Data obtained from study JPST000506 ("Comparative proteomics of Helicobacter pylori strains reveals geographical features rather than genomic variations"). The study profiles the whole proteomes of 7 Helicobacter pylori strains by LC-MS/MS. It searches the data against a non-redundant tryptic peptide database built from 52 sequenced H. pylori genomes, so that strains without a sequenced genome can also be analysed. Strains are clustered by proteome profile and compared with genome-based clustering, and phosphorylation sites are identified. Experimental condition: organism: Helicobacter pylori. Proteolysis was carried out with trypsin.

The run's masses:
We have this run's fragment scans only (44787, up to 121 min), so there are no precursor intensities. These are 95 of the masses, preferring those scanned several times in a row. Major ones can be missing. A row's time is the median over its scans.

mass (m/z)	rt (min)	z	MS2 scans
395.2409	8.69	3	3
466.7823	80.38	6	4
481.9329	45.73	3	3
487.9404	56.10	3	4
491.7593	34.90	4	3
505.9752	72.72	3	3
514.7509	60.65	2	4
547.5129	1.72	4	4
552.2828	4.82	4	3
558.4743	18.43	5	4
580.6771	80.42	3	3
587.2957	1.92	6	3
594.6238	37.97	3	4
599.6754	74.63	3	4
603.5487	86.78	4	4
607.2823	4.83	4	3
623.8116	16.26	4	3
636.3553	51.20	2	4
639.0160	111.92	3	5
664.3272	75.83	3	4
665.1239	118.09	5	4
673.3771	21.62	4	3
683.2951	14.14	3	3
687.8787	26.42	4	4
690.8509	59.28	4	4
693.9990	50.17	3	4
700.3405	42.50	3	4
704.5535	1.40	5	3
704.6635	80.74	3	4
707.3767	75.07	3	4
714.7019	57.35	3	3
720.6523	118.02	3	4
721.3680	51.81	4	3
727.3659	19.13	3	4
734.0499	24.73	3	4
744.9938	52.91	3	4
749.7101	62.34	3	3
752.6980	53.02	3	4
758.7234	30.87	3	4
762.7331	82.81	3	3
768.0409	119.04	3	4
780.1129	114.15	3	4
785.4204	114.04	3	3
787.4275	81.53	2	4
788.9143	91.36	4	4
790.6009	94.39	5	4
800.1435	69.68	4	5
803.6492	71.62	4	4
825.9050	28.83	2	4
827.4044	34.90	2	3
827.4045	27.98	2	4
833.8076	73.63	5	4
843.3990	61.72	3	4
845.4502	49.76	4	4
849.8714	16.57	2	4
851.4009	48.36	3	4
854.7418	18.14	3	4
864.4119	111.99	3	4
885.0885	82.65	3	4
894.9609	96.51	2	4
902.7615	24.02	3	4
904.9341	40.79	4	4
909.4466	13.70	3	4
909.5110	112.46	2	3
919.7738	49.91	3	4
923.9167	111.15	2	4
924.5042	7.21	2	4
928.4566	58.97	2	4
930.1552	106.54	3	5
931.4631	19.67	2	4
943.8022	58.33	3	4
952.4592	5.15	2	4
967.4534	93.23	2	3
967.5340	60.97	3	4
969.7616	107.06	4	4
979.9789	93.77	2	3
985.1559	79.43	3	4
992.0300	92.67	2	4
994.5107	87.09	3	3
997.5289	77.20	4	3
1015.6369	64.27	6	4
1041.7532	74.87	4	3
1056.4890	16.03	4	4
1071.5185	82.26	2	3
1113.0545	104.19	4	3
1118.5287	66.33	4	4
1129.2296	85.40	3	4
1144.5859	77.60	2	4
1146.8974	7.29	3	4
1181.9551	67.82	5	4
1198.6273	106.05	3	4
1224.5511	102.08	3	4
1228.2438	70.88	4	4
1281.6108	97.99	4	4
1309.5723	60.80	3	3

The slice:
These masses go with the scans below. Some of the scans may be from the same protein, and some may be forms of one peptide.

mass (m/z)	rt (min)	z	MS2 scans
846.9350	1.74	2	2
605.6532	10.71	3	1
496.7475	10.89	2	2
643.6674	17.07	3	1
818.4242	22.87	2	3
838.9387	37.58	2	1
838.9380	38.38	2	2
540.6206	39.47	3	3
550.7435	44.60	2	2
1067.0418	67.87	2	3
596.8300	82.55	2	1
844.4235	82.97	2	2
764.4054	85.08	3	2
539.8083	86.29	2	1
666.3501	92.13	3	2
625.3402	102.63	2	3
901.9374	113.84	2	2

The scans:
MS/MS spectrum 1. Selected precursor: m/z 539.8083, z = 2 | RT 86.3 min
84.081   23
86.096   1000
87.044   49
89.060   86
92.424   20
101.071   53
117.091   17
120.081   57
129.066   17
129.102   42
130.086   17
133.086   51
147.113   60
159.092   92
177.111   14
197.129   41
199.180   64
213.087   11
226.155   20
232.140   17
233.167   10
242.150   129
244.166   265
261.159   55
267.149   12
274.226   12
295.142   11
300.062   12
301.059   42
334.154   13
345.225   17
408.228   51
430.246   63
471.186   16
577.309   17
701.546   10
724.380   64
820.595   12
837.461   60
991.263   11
Peak annotations:
mz,ion
147.113,y1 +K
244.166,y2 +P
430.246,y3 +W
577.309,y4 +F
724.380,y5 +F
837.461,y6 +L
129.066,b2 +GA
242.150,b3 +I
129.102,y1-H2O
130.086,y1-NH3
226.155,y2-H2O
101.071,a2
233.167,int LF-CO
261.159,int LF
267.149,int FF-CO
295.142,int FF
334.154,int FW
408.228,int LFF
84.081,imm. K-NH3
86.096,imm. L/I
120.081,imm. F
159.092,imm. W
Suggested sequence: GAILFFWPK
Confidence in the match: confident, 99%
Protein: Alkyl hydroperoxide reductase C (ahpC, P21762)

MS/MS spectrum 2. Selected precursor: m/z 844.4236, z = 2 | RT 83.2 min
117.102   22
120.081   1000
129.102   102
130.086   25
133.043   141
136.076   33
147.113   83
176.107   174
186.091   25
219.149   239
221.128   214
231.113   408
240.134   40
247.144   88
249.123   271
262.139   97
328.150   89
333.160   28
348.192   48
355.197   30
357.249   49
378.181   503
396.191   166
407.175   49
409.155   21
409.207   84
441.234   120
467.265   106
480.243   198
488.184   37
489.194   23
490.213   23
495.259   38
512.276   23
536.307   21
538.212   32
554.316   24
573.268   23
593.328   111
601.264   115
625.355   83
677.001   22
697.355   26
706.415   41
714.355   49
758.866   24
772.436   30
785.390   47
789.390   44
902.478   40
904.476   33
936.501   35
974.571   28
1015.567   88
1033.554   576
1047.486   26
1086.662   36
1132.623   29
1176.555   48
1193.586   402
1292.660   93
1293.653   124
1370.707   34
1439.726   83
Peak annotations:
mz,ion
147.113,y1 +K
262.139,y2 +D
409.207,y3 +F
480.243,y4 +A
593.328,y5 +I
706.415,y6 +I
936.501,y8 +TE
1033.554,y9 +P
1193.586,y10 +C(cam)
1292.660,y11 +V
1439.726,y12 +F
249.123,b2 +FT
396.191,b3 +F
495.259,b4 +V
129.102,y1-H2O
130.086,y1-NH3
1176.555,y10-NH3
231.113,b2-H2O
378.181,b3-H2O
221.128,a2
467.265,a4
219.149,int FV-CO
247.144,int FV
328.150,int PTE
348.192,int TFV
407.175,int FVC(cam)
441.234,int PTEI
488.184,int C(cam)PTE
554.316,int PTEII
625.355,int PTEIIA
120.081,imm. F
133.043,imm. C(cam)
489.194,int C(cam)PTE isotope
1293.653,y11 isotope
Suggested sequence: FTFVC(cam)PTEIIAFDK
Confidence in the match: confident, 99%
Protein: Alkyl hydroperoxide reductase C (ahpC, P21762)

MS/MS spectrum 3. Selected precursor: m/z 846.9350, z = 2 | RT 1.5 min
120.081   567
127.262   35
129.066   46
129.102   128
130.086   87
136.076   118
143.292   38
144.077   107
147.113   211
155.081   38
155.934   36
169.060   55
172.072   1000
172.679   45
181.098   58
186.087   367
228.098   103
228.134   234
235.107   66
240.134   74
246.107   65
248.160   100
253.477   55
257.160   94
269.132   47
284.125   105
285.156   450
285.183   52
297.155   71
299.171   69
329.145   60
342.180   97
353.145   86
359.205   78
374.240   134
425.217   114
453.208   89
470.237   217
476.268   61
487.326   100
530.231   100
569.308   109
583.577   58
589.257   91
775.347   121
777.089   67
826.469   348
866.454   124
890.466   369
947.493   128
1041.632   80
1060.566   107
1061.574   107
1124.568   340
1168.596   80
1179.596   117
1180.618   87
Peak annotations:
mz,ion
147.113,y1 +K
248.160,y2 +T
476.268,y4 +DI
890.466,y8
1124.568,y10 +SF
172.072,b2 +(cam)-GG
285.156,b3 +I
342.180,b4 +G
470.237,b5 +Q
569.308,b6 +V
129.102,y1-H2O
130.086,y1-NH3
826.469,y8-CH4SO
1060.566,y10-CH4SO
453.208,b5-NH3
144.077,a2
257.160,a3
186.087,int GQ
228.134,int QV
235.107,int SF
299.171,int IGQ
530.231,int PM(ox)VAD
120.081,imm. F
1061.574,y10-CH4SO isotope
Suggested sequence: (cam)-GGIGQVSFPM(ox)VADITK
Confidence in the match: likely, 75%
Protein: a variant or close relative of Alkyl hydroperoxide reductase C (ahpC, P21762), if the peptide is right

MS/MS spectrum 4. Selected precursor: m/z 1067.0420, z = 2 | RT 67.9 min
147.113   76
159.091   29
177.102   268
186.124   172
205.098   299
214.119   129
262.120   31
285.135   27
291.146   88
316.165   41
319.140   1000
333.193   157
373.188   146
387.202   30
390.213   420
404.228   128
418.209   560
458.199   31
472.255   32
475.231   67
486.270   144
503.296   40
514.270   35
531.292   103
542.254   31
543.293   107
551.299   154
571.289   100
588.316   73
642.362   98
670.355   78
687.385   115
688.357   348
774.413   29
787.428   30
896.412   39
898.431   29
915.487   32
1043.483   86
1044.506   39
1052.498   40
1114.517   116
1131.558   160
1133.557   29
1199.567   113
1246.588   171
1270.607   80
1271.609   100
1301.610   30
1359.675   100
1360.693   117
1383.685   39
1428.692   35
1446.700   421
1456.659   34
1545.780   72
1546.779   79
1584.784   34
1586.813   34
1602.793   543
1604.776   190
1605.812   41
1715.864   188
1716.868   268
Peak annotations:
mz,ion
147.113,y1 +K
333.193,y2 +W
404.228,y3 +A
551.299,y4 +F
688.357,y5 +H
787.428,y6 +V
915.487,y7 +Q
1131.558,y9 +SE
1246.588,y10 +D
1359.675,y11 +I
1446.700,y12 +S
1545.780,y13 +V
1602.793,y14 +G
1715.864,y15 +I
205.098,b2 +GF
319.140,b3 +N
418.209,b4 +V
531.292,b5 +I
588.316,b6 +G
687.385,b7 +V
774.413,b8 +S
316.165,y2-NH3
387.202,y3-NH3
1584.784,y14-H2O
514.270,b5-NH3
571.289,b6-NH3
670.355,b7-NH3
1428.692,b14-NH3
177.102,a2
291.146,a3
390.213,a4
503.296,a5
186.124,int NV-CO
214.119,int NV
262.120,int FN
285.135,int HF
542.254,int HFAW
159.091,imm. W
1360.693,y11 isotope
1546.779,y13 isotope
1716.868,y15 isotope
Suggested sequence: GFNVIGVSIDSEQVHFAWK
Confidence in the match: confident, 99%
Protein: Alkyl hydroperoxide reductase C (ahpC, P21762)

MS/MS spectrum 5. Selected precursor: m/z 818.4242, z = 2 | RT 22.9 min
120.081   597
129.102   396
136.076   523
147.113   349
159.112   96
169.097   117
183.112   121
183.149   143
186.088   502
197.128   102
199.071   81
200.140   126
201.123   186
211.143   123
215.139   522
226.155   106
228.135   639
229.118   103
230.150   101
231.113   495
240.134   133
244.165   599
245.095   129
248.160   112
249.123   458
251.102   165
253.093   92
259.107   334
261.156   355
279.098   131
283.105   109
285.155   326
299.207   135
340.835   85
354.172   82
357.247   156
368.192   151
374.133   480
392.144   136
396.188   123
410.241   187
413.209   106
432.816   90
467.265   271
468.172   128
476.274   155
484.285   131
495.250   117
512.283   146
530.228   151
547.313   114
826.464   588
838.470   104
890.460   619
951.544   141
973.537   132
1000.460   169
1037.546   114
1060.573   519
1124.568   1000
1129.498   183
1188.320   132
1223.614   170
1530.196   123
Peak annotations:
mz,ion
147.113,y1 +K
248.160,y2 +T
476.274,y4 +DI
547.313,y5 +A
890.460,y8 +PM(ox)V
1037.546,y9 +F
1124.568,y10 +S
1223.614,y11 +V
228.135,b3 +GGI
285.155,b4 +G
413.209,b5 +Q
512.283,b6 +V
129.102,y1-H2O
230.150,y2-H2O
826.464,y8-CH4SO
973.537,y9-CH4SO
1060.573,y10-CH4SO
396.188,b5-NH3
495.250,b6-NH3
200.140,a3
484.285,a6
530.228,int PM(ox)VAD
120.081,imm. F
Suggested sequence: GGIGQVSFPM(ox)VADITK
Confidence in the match: confident, 99%
Protein: a variant or close relative of Alkyl hydroperoxide reductase C (ahpC, P21762)

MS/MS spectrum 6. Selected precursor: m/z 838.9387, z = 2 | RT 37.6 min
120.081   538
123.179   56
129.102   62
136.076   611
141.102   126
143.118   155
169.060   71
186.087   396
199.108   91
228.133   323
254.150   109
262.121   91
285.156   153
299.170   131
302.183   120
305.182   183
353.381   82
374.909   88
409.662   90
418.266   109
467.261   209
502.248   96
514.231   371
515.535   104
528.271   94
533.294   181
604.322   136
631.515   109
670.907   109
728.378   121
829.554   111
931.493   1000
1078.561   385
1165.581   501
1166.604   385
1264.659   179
Peak annotations: nothing assigned
Suggested sequence: no peptide assigned

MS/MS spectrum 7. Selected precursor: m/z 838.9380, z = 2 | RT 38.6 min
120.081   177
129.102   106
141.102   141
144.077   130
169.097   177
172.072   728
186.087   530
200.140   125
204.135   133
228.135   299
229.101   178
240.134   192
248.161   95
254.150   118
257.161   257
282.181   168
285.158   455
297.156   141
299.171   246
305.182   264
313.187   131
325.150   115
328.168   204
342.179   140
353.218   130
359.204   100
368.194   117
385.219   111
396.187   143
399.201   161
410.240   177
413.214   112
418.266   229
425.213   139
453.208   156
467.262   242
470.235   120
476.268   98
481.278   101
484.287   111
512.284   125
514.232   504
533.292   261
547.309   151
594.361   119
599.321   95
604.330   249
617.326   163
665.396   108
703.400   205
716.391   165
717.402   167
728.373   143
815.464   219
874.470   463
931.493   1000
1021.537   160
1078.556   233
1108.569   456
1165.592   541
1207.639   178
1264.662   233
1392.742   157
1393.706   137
Peak annotations: nothing assigned
Suggested sequence: unknown

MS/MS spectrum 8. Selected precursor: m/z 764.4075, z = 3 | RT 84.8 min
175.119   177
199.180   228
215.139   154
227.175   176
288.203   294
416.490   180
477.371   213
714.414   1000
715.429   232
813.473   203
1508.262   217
Peak annotations:
mz,ion
175.119,y1 +R
288.203,y2 +L
714.414,b13 2+
Suggested sequence: VRHAVVNDLPLGRNADEM(ox)LR
Confidence in the match: possible, 55%
Protein: a variant or close relative of Alkyl hydroperoxide reductase C (ahpC, P21762), if the peptide is right

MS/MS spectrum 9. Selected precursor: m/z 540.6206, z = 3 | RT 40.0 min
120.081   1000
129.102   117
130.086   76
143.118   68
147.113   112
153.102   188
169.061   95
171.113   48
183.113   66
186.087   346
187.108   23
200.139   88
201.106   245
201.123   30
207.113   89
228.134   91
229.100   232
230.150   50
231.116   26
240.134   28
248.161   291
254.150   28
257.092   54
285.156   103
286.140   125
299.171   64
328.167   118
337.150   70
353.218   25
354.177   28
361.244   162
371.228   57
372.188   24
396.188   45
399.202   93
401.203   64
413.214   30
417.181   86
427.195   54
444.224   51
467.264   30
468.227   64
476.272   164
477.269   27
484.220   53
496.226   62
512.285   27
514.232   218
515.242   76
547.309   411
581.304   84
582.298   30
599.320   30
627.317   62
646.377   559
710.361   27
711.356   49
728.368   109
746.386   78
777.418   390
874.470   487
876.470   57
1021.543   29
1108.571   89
Compared with scan 5, the neutral mass is about 15.99 Da lighter. Recurring here: that scan's b3, b4, b5, b6, y1, y2, y4 and y5. Moved by the same mass: scan 5's y8 to 874.470, y9 to 1021.543, y10 to 1108.571.
Peak annotations:
mz,ion
147.113,y1 +K
248.161,y2 +T
361.244,y3 +I
476.272,y4 +D
547.309,y5 +A
646.377,y6 +V
777.418,y7 +M
874.470,y8 +P
1021.543,y9 +F
1108.571,y10 +S
228.134,b3 +GGI
285.156,b4 +G
413.214,b5 +Q
512.285,b6 +V
599.320,b7 +S
746.386,b8 +F
129.102,y1-H2O
130.086,y1-NH3
230.150,y2-H2O
396.188,b5-NH3
581.304,b7-H2O
728.368,b8-H2O
200.139,a3
143.118,int GI-CO
171.113,int GI
186.087,int GQ
187.108,int VS
201.106,int PM-CO
229.100,int PM
231.116,int MV
286.140,int VAD
299.171,int IGQ
328.167,int PMV
372.188,int GQVS
399.202,int PMVA
401.203,int ADIT
417.181,int MVAD
514.232,int PMVAD
627.317,int PMVADI
120.081,imm. F
477.269,y4 isotope
515.242,int PMVAD isotope
582.298,b7-H2O isotope
Suggested sequence: GGIGQVSFPMVADITK
Confidence in the match: confident, 99%
Protein: a variant or close relative of Alkyl hydroperoxide reductase C (ahpC, P21762)

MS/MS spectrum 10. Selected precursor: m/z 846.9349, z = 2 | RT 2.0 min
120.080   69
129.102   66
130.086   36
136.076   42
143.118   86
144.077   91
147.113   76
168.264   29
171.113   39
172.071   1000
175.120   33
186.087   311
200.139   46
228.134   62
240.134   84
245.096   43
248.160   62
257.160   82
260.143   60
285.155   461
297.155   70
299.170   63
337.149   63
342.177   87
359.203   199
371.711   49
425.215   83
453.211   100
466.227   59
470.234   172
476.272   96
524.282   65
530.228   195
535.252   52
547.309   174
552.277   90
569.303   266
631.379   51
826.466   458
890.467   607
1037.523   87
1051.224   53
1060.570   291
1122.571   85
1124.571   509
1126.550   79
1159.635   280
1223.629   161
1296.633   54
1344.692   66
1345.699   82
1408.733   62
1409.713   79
Relative to scan 5, the neutral mass is about 57.02 Da heavier. Recurring here: that scan's y1, y2, y4, y5, y8, y9, y10 and y11. Moved by the same mass: scan 5's b3 to 285.155, b4 to 342.177, b5 to 470.234, b6 to 569.303.
Peak annotations:
mz,ion
147.113,y1 +K
248.160,y2 +T
476.272,y4 +DI
547.309,y5 +A
890.467,y8 +PM(ox)V
1037.523,y9 +F
1124.571,y10 +S
1223.629,y11 +V
172.071,b2 +(cam)-GG
285.155,b3 +I
342.177,b4 +G
470.234,b5 +Q
569.303,b6 +V
129.102,y1-H2O
130.086,y1-NH3
826.466,y8-CH4SO
1060.570,y10-CH4SO
1159.635,y11-CH4SO
453.211,b5-NH3
552.277,b6-NH3
144.077,a2
257.160,a3
143.118,int GI-CO
171.113,int GI
186.087,int GQ
200.139,int QV-CO
228.134,int QV
245.096,int PM(ox)
299.170,int IGQ
530.228,int PM(ox)VAD
120.080,imm. F
Suggested sequence: (cam)-GGIGQVSFPM(ox)VADITK
Confidence in the match: likely, 70%
Protein: a variant or close relative of Alkyl hydroperoxide reductase C (ahpC, P21762), if the peptide is right

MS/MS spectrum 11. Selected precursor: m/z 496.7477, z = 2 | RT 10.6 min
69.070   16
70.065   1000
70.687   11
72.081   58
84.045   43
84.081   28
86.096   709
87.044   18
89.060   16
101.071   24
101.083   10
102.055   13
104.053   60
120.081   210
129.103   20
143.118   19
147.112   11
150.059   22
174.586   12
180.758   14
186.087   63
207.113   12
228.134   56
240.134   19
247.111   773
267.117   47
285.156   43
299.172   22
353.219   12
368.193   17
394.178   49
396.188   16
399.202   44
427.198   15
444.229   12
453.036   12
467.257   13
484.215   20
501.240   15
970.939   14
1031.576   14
Compared with scan 9, the neutral mass is about 627.36 Da lighter. Recurring here: that scan's b3 and b4. Shifted by that mass: scan 9's y7 to 150.059 (y1 here), y8 to 247.111 (y2 here), y9 to 394.178 (y3 here).
Peak annotations:
mz,ion
150.059,y1 +M
247.111,y2 +P
394.178,y3 +F
228.134,b3 +GGI
285.156,b4 +G
396.188,b5-NH3
186.087,int GQ
299.172,int IGQ
70.065,imm. P
72.081,imm. V
84.045,imm. Q-NH3
86.096,imm. L/I
101.071,imm. Q
104.053,imm. M
120.081,imm. F
Suggested sequence: GGIGQVSFPM
Confidence in the match: confident, 99%
Protein: a variant or close relative of Alkyl hydroperoxide reductase C (ahpC, P21762)

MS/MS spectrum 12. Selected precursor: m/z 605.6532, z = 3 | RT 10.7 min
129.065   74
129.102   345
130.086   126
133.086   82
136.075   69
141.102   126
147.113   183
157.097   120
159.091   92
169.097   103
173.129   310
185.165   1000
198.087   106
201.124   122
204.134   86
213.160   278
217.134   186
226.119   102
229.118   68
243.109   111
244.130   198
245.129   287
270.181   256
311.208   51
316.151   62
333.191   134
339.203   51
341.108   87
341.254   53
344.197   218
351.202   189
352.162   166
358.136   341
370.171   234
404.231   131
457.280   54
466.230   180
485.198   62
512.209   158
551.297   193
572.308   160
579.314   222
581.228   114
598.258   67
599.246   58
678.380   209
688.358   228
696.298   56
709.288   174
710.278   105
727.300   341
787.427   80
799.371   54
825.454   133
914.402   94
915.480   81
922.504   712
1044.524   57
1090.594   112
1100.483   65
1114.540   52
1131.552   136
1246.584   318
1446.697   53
Relative to scan 4, this peptide measures about 318.13 Da lighter. The peaks in common include that scan's y3, y4, y5, y6, y7, y9, y10 and y12. Moved by the same mass: scan 4's b5 to 213.160 (b2 here), b6 to 270.181 (b3 here).
Peak annotations:
mz,ion
147.113,y1 +K
333.191,y2 +W
404.231,y3 +A
551.297,y4 +F
688.358,y5 +H
787.427,y6 +V
915.480,y7 +Q
1044.524,y8 +E
1131.552,y9 +S
1246.584,y10 +D
1446.697,y12 +SI
213.160,b2 +VI
270.181,b3 +G
129.102,y1-H2O
130.086,y1-NH3
1114.540,y9-NH3
185.165,a2
226.119,int GVS-H2O
244.130,int GVS
316.151,int SID
159.091,imm. W
Suggested sequence: VIGVSIDSEQVHFAWK
Confidence in the match: confident, 99%
Protein: Alkyl hydroperoxide reductase C (ahpC, P21762)

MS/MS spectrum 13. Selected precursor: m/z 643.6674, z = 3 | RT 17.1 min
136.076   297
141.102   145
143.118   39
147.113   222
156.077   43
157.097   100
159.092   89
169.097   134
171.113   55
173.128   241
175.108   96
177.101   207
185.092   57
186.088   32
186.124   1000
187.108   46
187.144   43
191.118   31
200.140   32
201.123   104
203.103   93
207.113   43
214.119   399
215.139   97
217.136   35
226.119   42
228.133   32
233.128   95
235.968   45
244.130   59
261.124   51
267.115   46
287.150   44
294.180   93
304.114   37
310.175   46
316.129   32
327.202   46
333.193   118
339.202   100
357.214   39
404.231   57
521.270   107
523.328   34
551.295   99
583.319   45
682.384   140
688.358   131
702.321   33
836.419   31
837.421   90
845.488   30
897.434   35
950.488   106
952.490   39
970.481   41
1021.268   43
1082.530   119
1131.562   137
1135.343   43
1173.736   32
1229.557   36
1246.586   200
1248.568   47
Compared with scan 12, this peptide measures about 114.04 Da heavier. Shared peaks include scan 12's y1, y2, y3, y4, y5, y9 and y10. Shifted by that mass: scan 12's b2 to 327.202 (b3 here).
Peak annotations:
mz,ion
147.113,y1 +K
333.193,y2 +W
404.231,y3 +A
551.295,y4 +F
688.358,y5 +H
1131.562,y9
1246.586,y10 +D
214.119,b2 +NV
327.202,b3 +I
1229.557,y10-NH3
310.175,b3-NH3
186.124,a2
143.118,int IG-CO
157.097,int GV
169.097,int VS-H2O
171.113,int IG
173.128,int SI-CO
187.108,int VS
200.140,int QV-CO
201.123,int SI
226.119,int GVS-H2O
228.133,int QV
244.130,int GVS
357.214,int IGVS
159.092,imm. W
Suggested sequence: NVIGVSIDSEQVHFAWK
Confidence in the match: confident, 99%
Protein: Alkyl hydroperoxide reductase C (ahpC, P21762)

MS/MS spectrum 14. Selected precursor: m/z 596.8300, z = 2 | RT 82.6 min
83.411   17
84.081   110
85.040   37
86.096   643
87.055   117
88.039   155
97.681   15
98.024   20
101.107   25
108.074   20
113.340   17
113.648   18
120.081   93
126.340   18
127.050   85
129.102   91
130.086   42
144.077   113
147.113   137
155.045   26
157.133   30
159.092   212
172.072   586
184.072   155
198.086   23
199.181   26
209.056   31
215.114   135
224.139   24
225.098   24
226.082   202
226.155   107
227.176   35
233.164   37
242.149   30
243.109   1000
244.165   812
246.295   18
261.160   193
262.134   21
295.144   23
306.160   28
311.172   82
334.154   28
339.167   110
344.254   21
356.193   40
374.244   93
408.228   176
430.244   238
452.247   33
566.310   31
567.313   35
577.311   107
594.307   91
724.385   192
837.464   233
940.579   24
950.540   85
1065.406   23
Compared with scan 1, the neutral mass is about 114.04 Da heavier. The peaks in common include scan 1's y1, y2, y3, y4, y5 and y6. Moved by the same mass: scan 1's b2 to 243.109 (b3 here), b3 to 356.193 (b4 here).
Peak annotations:
mz,ion
147.113,y1 +K
244.165,y2 +P
430.244,y3 +W
577.311,y4 +F
724.385,y5 +F
837.464,y6 +L
950.540,y7 +I
172.072,b2 +NG
243.109,b3 +A
356.193,b4 +I
129.102,y1-H2O
130.086,y1-NH3
226.155,y2-H2O
155.045,b2-NH3
225.098,b3-H2O
226.082,b3-NH3
339.167,b4-NH3
452.247,b5-NH3
87.055,a1
144.077,a2
215.114,a3
199.181,int IL-CO
227.176,int IL
233.164,int LF-CO
242.149,int GAI
261.160,int LF
295.144,int FF
306.160,int FW-CO
334.154,int FW
374.244,int ILF
408.228,int LFF
594.307,int LFFW
84.081,imm. K-NH3
86.096,imm. L/I
101.107,imm. K
120.081,imm. F
159.092,imm. W
Suggested sequence: NGAILFFWPK
Confidence in the match: confident, 99%
Protein: Alkyl hydroperoxide reductase C (ahpC, P21762)

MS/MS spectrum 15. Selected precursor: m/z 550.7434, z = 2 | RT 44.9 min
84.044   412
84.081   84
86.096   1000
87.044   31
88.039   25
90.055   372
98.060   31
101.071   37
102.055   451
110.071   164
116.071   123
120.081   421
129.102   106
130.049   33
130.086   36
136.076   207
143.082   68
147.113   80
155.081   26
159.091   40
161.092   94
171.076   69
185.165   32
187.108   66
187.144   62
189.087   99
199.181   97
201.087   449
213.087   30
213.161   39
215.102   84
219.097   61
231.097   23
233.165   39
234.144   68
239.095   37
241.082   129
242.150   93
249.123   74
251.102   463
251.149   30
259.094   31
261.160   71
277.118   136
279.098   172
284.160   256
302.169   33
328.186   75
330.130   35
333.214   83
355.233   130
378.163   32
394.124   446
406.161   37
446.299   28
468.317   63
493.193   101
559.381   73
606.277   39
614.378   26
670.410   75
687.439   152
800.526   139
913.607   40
Peak annotations:
mz,ion
90.055,y1 +A
219.097,y2 +E
279.098,b2 +DY
394.124,b3 +D
493.193,b4 +V
606.277,b5 +L
201.087,y2-H2O
330.130,y3-H2O
88.039,a1
251.102,a2
185.165,int VL-CO
187.108,int DV-CO
213.161,int VL
215.102,int DV
231.097,int EE-CO
233.165,int LF-CO
241.082,int EE-H2O
249.123,int FE-CO
259.094,int EE
261.160,int LF
277.118,int FE
328.186,int DVL
378.163,int YDV
406.161,int FEE
84.044,imm. E-H2O
86.096,imm. L/I
102.055,imm. E
120.081,imm. F
136.076,imm. Y
Suggested sequence: DYDVLFEEA
Confidence in the match: confident, 99%
Protein: Alkyl hydroperoxide reductase C (ahpC, P21762)

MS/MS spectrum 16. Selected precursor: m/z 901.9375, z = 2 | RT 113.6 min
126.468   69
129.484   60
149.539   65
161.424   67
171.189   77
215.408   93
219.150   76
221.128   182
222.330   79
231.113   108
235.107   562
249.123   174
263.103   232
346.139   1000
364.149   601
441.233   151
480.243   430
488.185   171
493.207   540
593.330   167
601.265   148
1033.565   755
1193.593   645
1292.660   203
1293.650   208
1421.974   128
Against scan 2, this peptide measures about 115.03 Da heavier. Shared peaks include scan 2's y4, y5, y9, y10 and y11. Shifted by that mass: that scan's b2 to 364.149 (b3 here).
Peak annotations:
mz,ion
480.243,y4
593.330,y5 +I
1033.565,y9
1193.593,y10 +C(cam)
1292.660,y11 +V
263.103,b2 +DF
364.149,b3 +T
346.139,b3-H2O
493.207,b4-H2O
235.107,a2
221.128,int FT-CO
231.113,int FT-H2O
249.123,int FT
441.233,int PTEI
488.185,int C(cam)PTE
1293.650,y11 isotope
Suggested sequence: DFTFVC(cam)PTEIIAFDK
Confidence in the match: confident, 99%
Protein: Alkyl hydroperoxide reductase C (ahpC, P21762)

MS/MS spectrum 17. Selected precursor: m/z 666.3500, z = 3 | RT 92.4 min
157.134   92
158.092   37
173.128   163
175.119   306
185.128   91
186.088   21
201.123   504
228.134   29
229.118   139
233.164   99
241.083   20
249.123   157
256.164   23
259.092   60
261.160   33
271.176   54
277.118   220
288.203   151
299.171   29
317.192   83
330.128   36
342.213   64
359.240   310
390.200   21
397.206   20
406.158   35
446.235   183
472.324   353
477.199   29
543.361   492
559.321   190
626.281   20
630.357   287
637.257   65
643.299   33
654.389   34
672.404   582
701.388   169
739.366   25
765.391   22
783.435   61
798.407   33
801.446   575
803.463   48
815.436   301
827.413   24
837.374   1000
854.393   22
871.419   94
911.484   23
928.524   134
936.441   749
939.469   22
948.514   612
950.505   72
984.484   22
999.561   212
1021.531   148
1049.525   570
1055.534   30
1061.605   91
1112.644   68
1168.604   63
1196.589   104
Peak annotations:
mz,ion
175.119,y1 +R
288.203,y2 +L
359.240,y3 +A
472.324,y4 +I
543.361,y5 +A
672.404,y6 +E
801.446,y7 +E
948.514,y8 +F
1061.605,y9 +L
201.123,b2 +SI
837.374,b7
936.441,b8 +V
1049.525,b9 +L
1196.589,b10 +F
158.092,y1-NH3
271.176,y2-NH3
342.213,y3-NH3
654.389,y6-H2O
783.435,y7-H2O
173.128,a2
1021.531,a9
1168.604,a10
157.134,int AI-CO
185.128,int AI
233.164,int LF-CO
241.083,int EE-H2O
249.123,int FE-CO
256.164,int AIA
259.092,int EE
261.160,int LF
277.118,int FE
330.128,int EEA
390.200,int LFE
406.158,int FEE
477.199,int FEEA
Suggested sequence: SISRDYDVLFEEAIALR
Confidence in the match: confident, 99%
Protein: Alkyl hydroperoxide reductase C (ahpC, P21762)

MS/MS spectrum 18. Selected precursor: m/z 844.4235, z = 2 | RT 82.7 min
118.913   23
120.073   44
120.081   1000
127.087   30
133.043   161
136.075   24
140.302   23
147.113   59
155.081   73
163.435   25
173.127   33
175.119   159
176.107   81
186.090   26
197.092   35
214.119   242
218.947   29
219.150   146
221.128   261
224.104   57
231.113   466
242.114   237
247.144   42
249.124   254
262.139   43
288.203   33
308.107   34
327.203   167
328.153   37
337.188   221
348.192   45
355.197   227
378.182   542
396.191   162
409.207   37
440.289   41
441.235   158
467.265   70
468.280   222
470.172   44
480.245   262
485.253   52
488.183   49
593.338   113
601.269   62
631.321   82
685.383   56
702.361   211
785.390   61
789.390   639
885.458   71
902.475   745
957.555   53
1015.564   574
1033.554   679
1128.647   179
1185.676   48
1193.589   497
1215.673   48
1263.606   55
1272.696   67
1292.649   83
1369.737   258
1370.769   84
The same precursor as scan 2. Recurring here: that scan's y1, y2, y3, y4, y5, y9, y10 and y11.
Peak annotations:
mz,ion
147.113,y1 +K
262.139,y2 +D
409.207,y3 +F
480.245,y4 +A
593.338,y5 +I
1033.554,y9
1193.589,y10 +C(cam)
1292.649,y11 +V
249.124,b2 +FT
396.191,b3 +F
231.113,b2-H2O
378.182,b3-H2O
221.128,a2
219.150,int FV-CO
247.144,int FV
328.153,int PTE
348.192,int TFV
441.235,int PTEI
488.183,int C(cam)PTE
120.081,imm. F
133.043,imm. C(cam)
Suggested sequence: FTFVC(cam)PTEIIAFDK
Confidence in the match: confident, 99%
Protein: Alkyl hydroperoxide reductase C (ahpC, P21762)

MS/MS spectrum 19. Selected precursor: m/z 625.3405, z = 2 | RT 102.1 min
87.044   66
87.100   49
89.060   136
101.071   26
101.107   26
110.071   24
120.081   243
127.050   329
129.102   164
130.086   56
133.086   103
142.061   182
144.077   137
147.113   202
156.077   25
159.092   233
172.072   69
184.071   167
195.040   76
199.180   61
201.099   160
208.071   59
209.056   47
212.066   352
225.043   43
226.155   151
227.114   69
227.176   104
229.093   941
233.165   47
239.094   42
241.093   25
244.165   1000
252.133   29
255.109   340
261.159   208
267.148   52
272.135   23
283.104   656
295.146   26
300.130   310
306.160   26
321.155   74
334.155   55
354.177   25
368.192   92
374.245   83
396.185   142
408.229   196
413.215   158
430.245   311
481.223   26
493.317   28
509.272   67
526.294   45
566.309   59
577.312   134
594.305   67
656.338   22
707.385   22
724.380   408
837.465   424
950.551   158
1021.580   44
Compared with scan 14, this peptide measures about 57.02 Da heavier. Shared peaks include that scan's y1, y2, y3, y4, y5, y6 and y7. Shifted by that mass: that scan's b2 to 229.093, b3 to 300.130, b4 to 413.215.
Peak annotations:
mz,ion
147.113,y1 +K
244.165,y2 +P
430.245,y3 +W
577.312,y4 +F
724.380,y5 +F
837.465,y6 +L
950.551,y7 +I
1021.580,y8 +A
172.072,b1 +(cam)-N
229.093,b2 +G
300.130,b3 +A
413.215,b4 +I
526.294,b5 +L
129.102,y1-H2O
130.086,y1-NH3
226.155,y2-H2O
354.177,y5-NH3 2+
212.066,b2-NH3
283.104,b3-NH3
396.185,b4-NH3
509.272,b5-NH3
656.338,b6-NH3
144.077,a1
201.099,a2
272.135,a3
199.180,int IL-CO
227.176,int IL
233.165,int LF-CO
261.159,int LF
267.148,int FF-CO
295.146,int FF
306.160,int FW-CO
334.155,int FW
374.245,int ILF
408.229,int LFF
481.223,int FFW
594.305,int LFFW
101.107,imm. K
120.081,imm. F
159.092,imm. W
Suggested sequence: (cam)-NGAILFFWPK
Confidence in the match: possible, 60%
Protein: Alkyl hydroperoxide reductase C (ahpC, P21762), if the peptide is right

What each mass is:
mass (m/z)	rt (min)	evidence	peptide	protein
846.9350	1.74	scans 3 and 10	(cam)-GGIGQVSFPM(ox)VADITK (uncertain)	a variant or close relative of ahpC, if the peptide is right
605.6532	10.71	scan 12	VIGVSIDSEQVHFAWK	ahpC
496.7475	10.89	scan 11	GGIGQVSFPM	a variant or close relative of ahpC
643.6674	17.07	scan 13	NVIGVSIDSEQVHFAWK	ahpC
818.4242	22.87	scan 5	GGIGQVSFPM(ox)VADITK	a variant or close relative of ahpC
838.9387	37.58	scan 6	not assigned	-
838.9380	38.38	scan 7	not assigned	-
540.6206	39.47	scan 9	GGIGQVSFPMVADITK	a variant or close relative of ahpC
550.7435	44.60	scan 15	DYDVLFEEA	ahpC
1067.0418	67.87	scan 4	GFNVIGVSIDSEQVHFAWK	ahpC
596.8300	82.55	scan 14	NGAILFFWPK	ahpC
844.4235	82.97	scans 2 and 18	FTFVC(cam)PTEIIAFDK	ahpC
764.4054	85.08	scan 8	VRHAVVNDLPLGRNADEM(ox)LR (uncertain)	a variant or close relative of ahpC, if the peptide is right
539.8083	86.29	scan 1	GAILFFWPK	ahpC
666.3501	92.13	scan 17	SISRDYDVLFEEAIALR	ahpC
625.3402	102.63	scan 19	(cam)-NGAILFFWPK (uncertain)	ahpC, if the peptide is right
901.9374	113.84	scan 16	DFTFVC(cam)PTEIIAFDK	ahpC

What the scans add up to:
- Scans 1, 2, 4, 5, 9, 11, 12, 13, 14, 15, 16, 17 and 18: 11 peptides of Alkyl hydroperoxide reductase C (ahpC, P21762) or of its close relatives. Scans 3, 8, 10 and 19 may belong here too.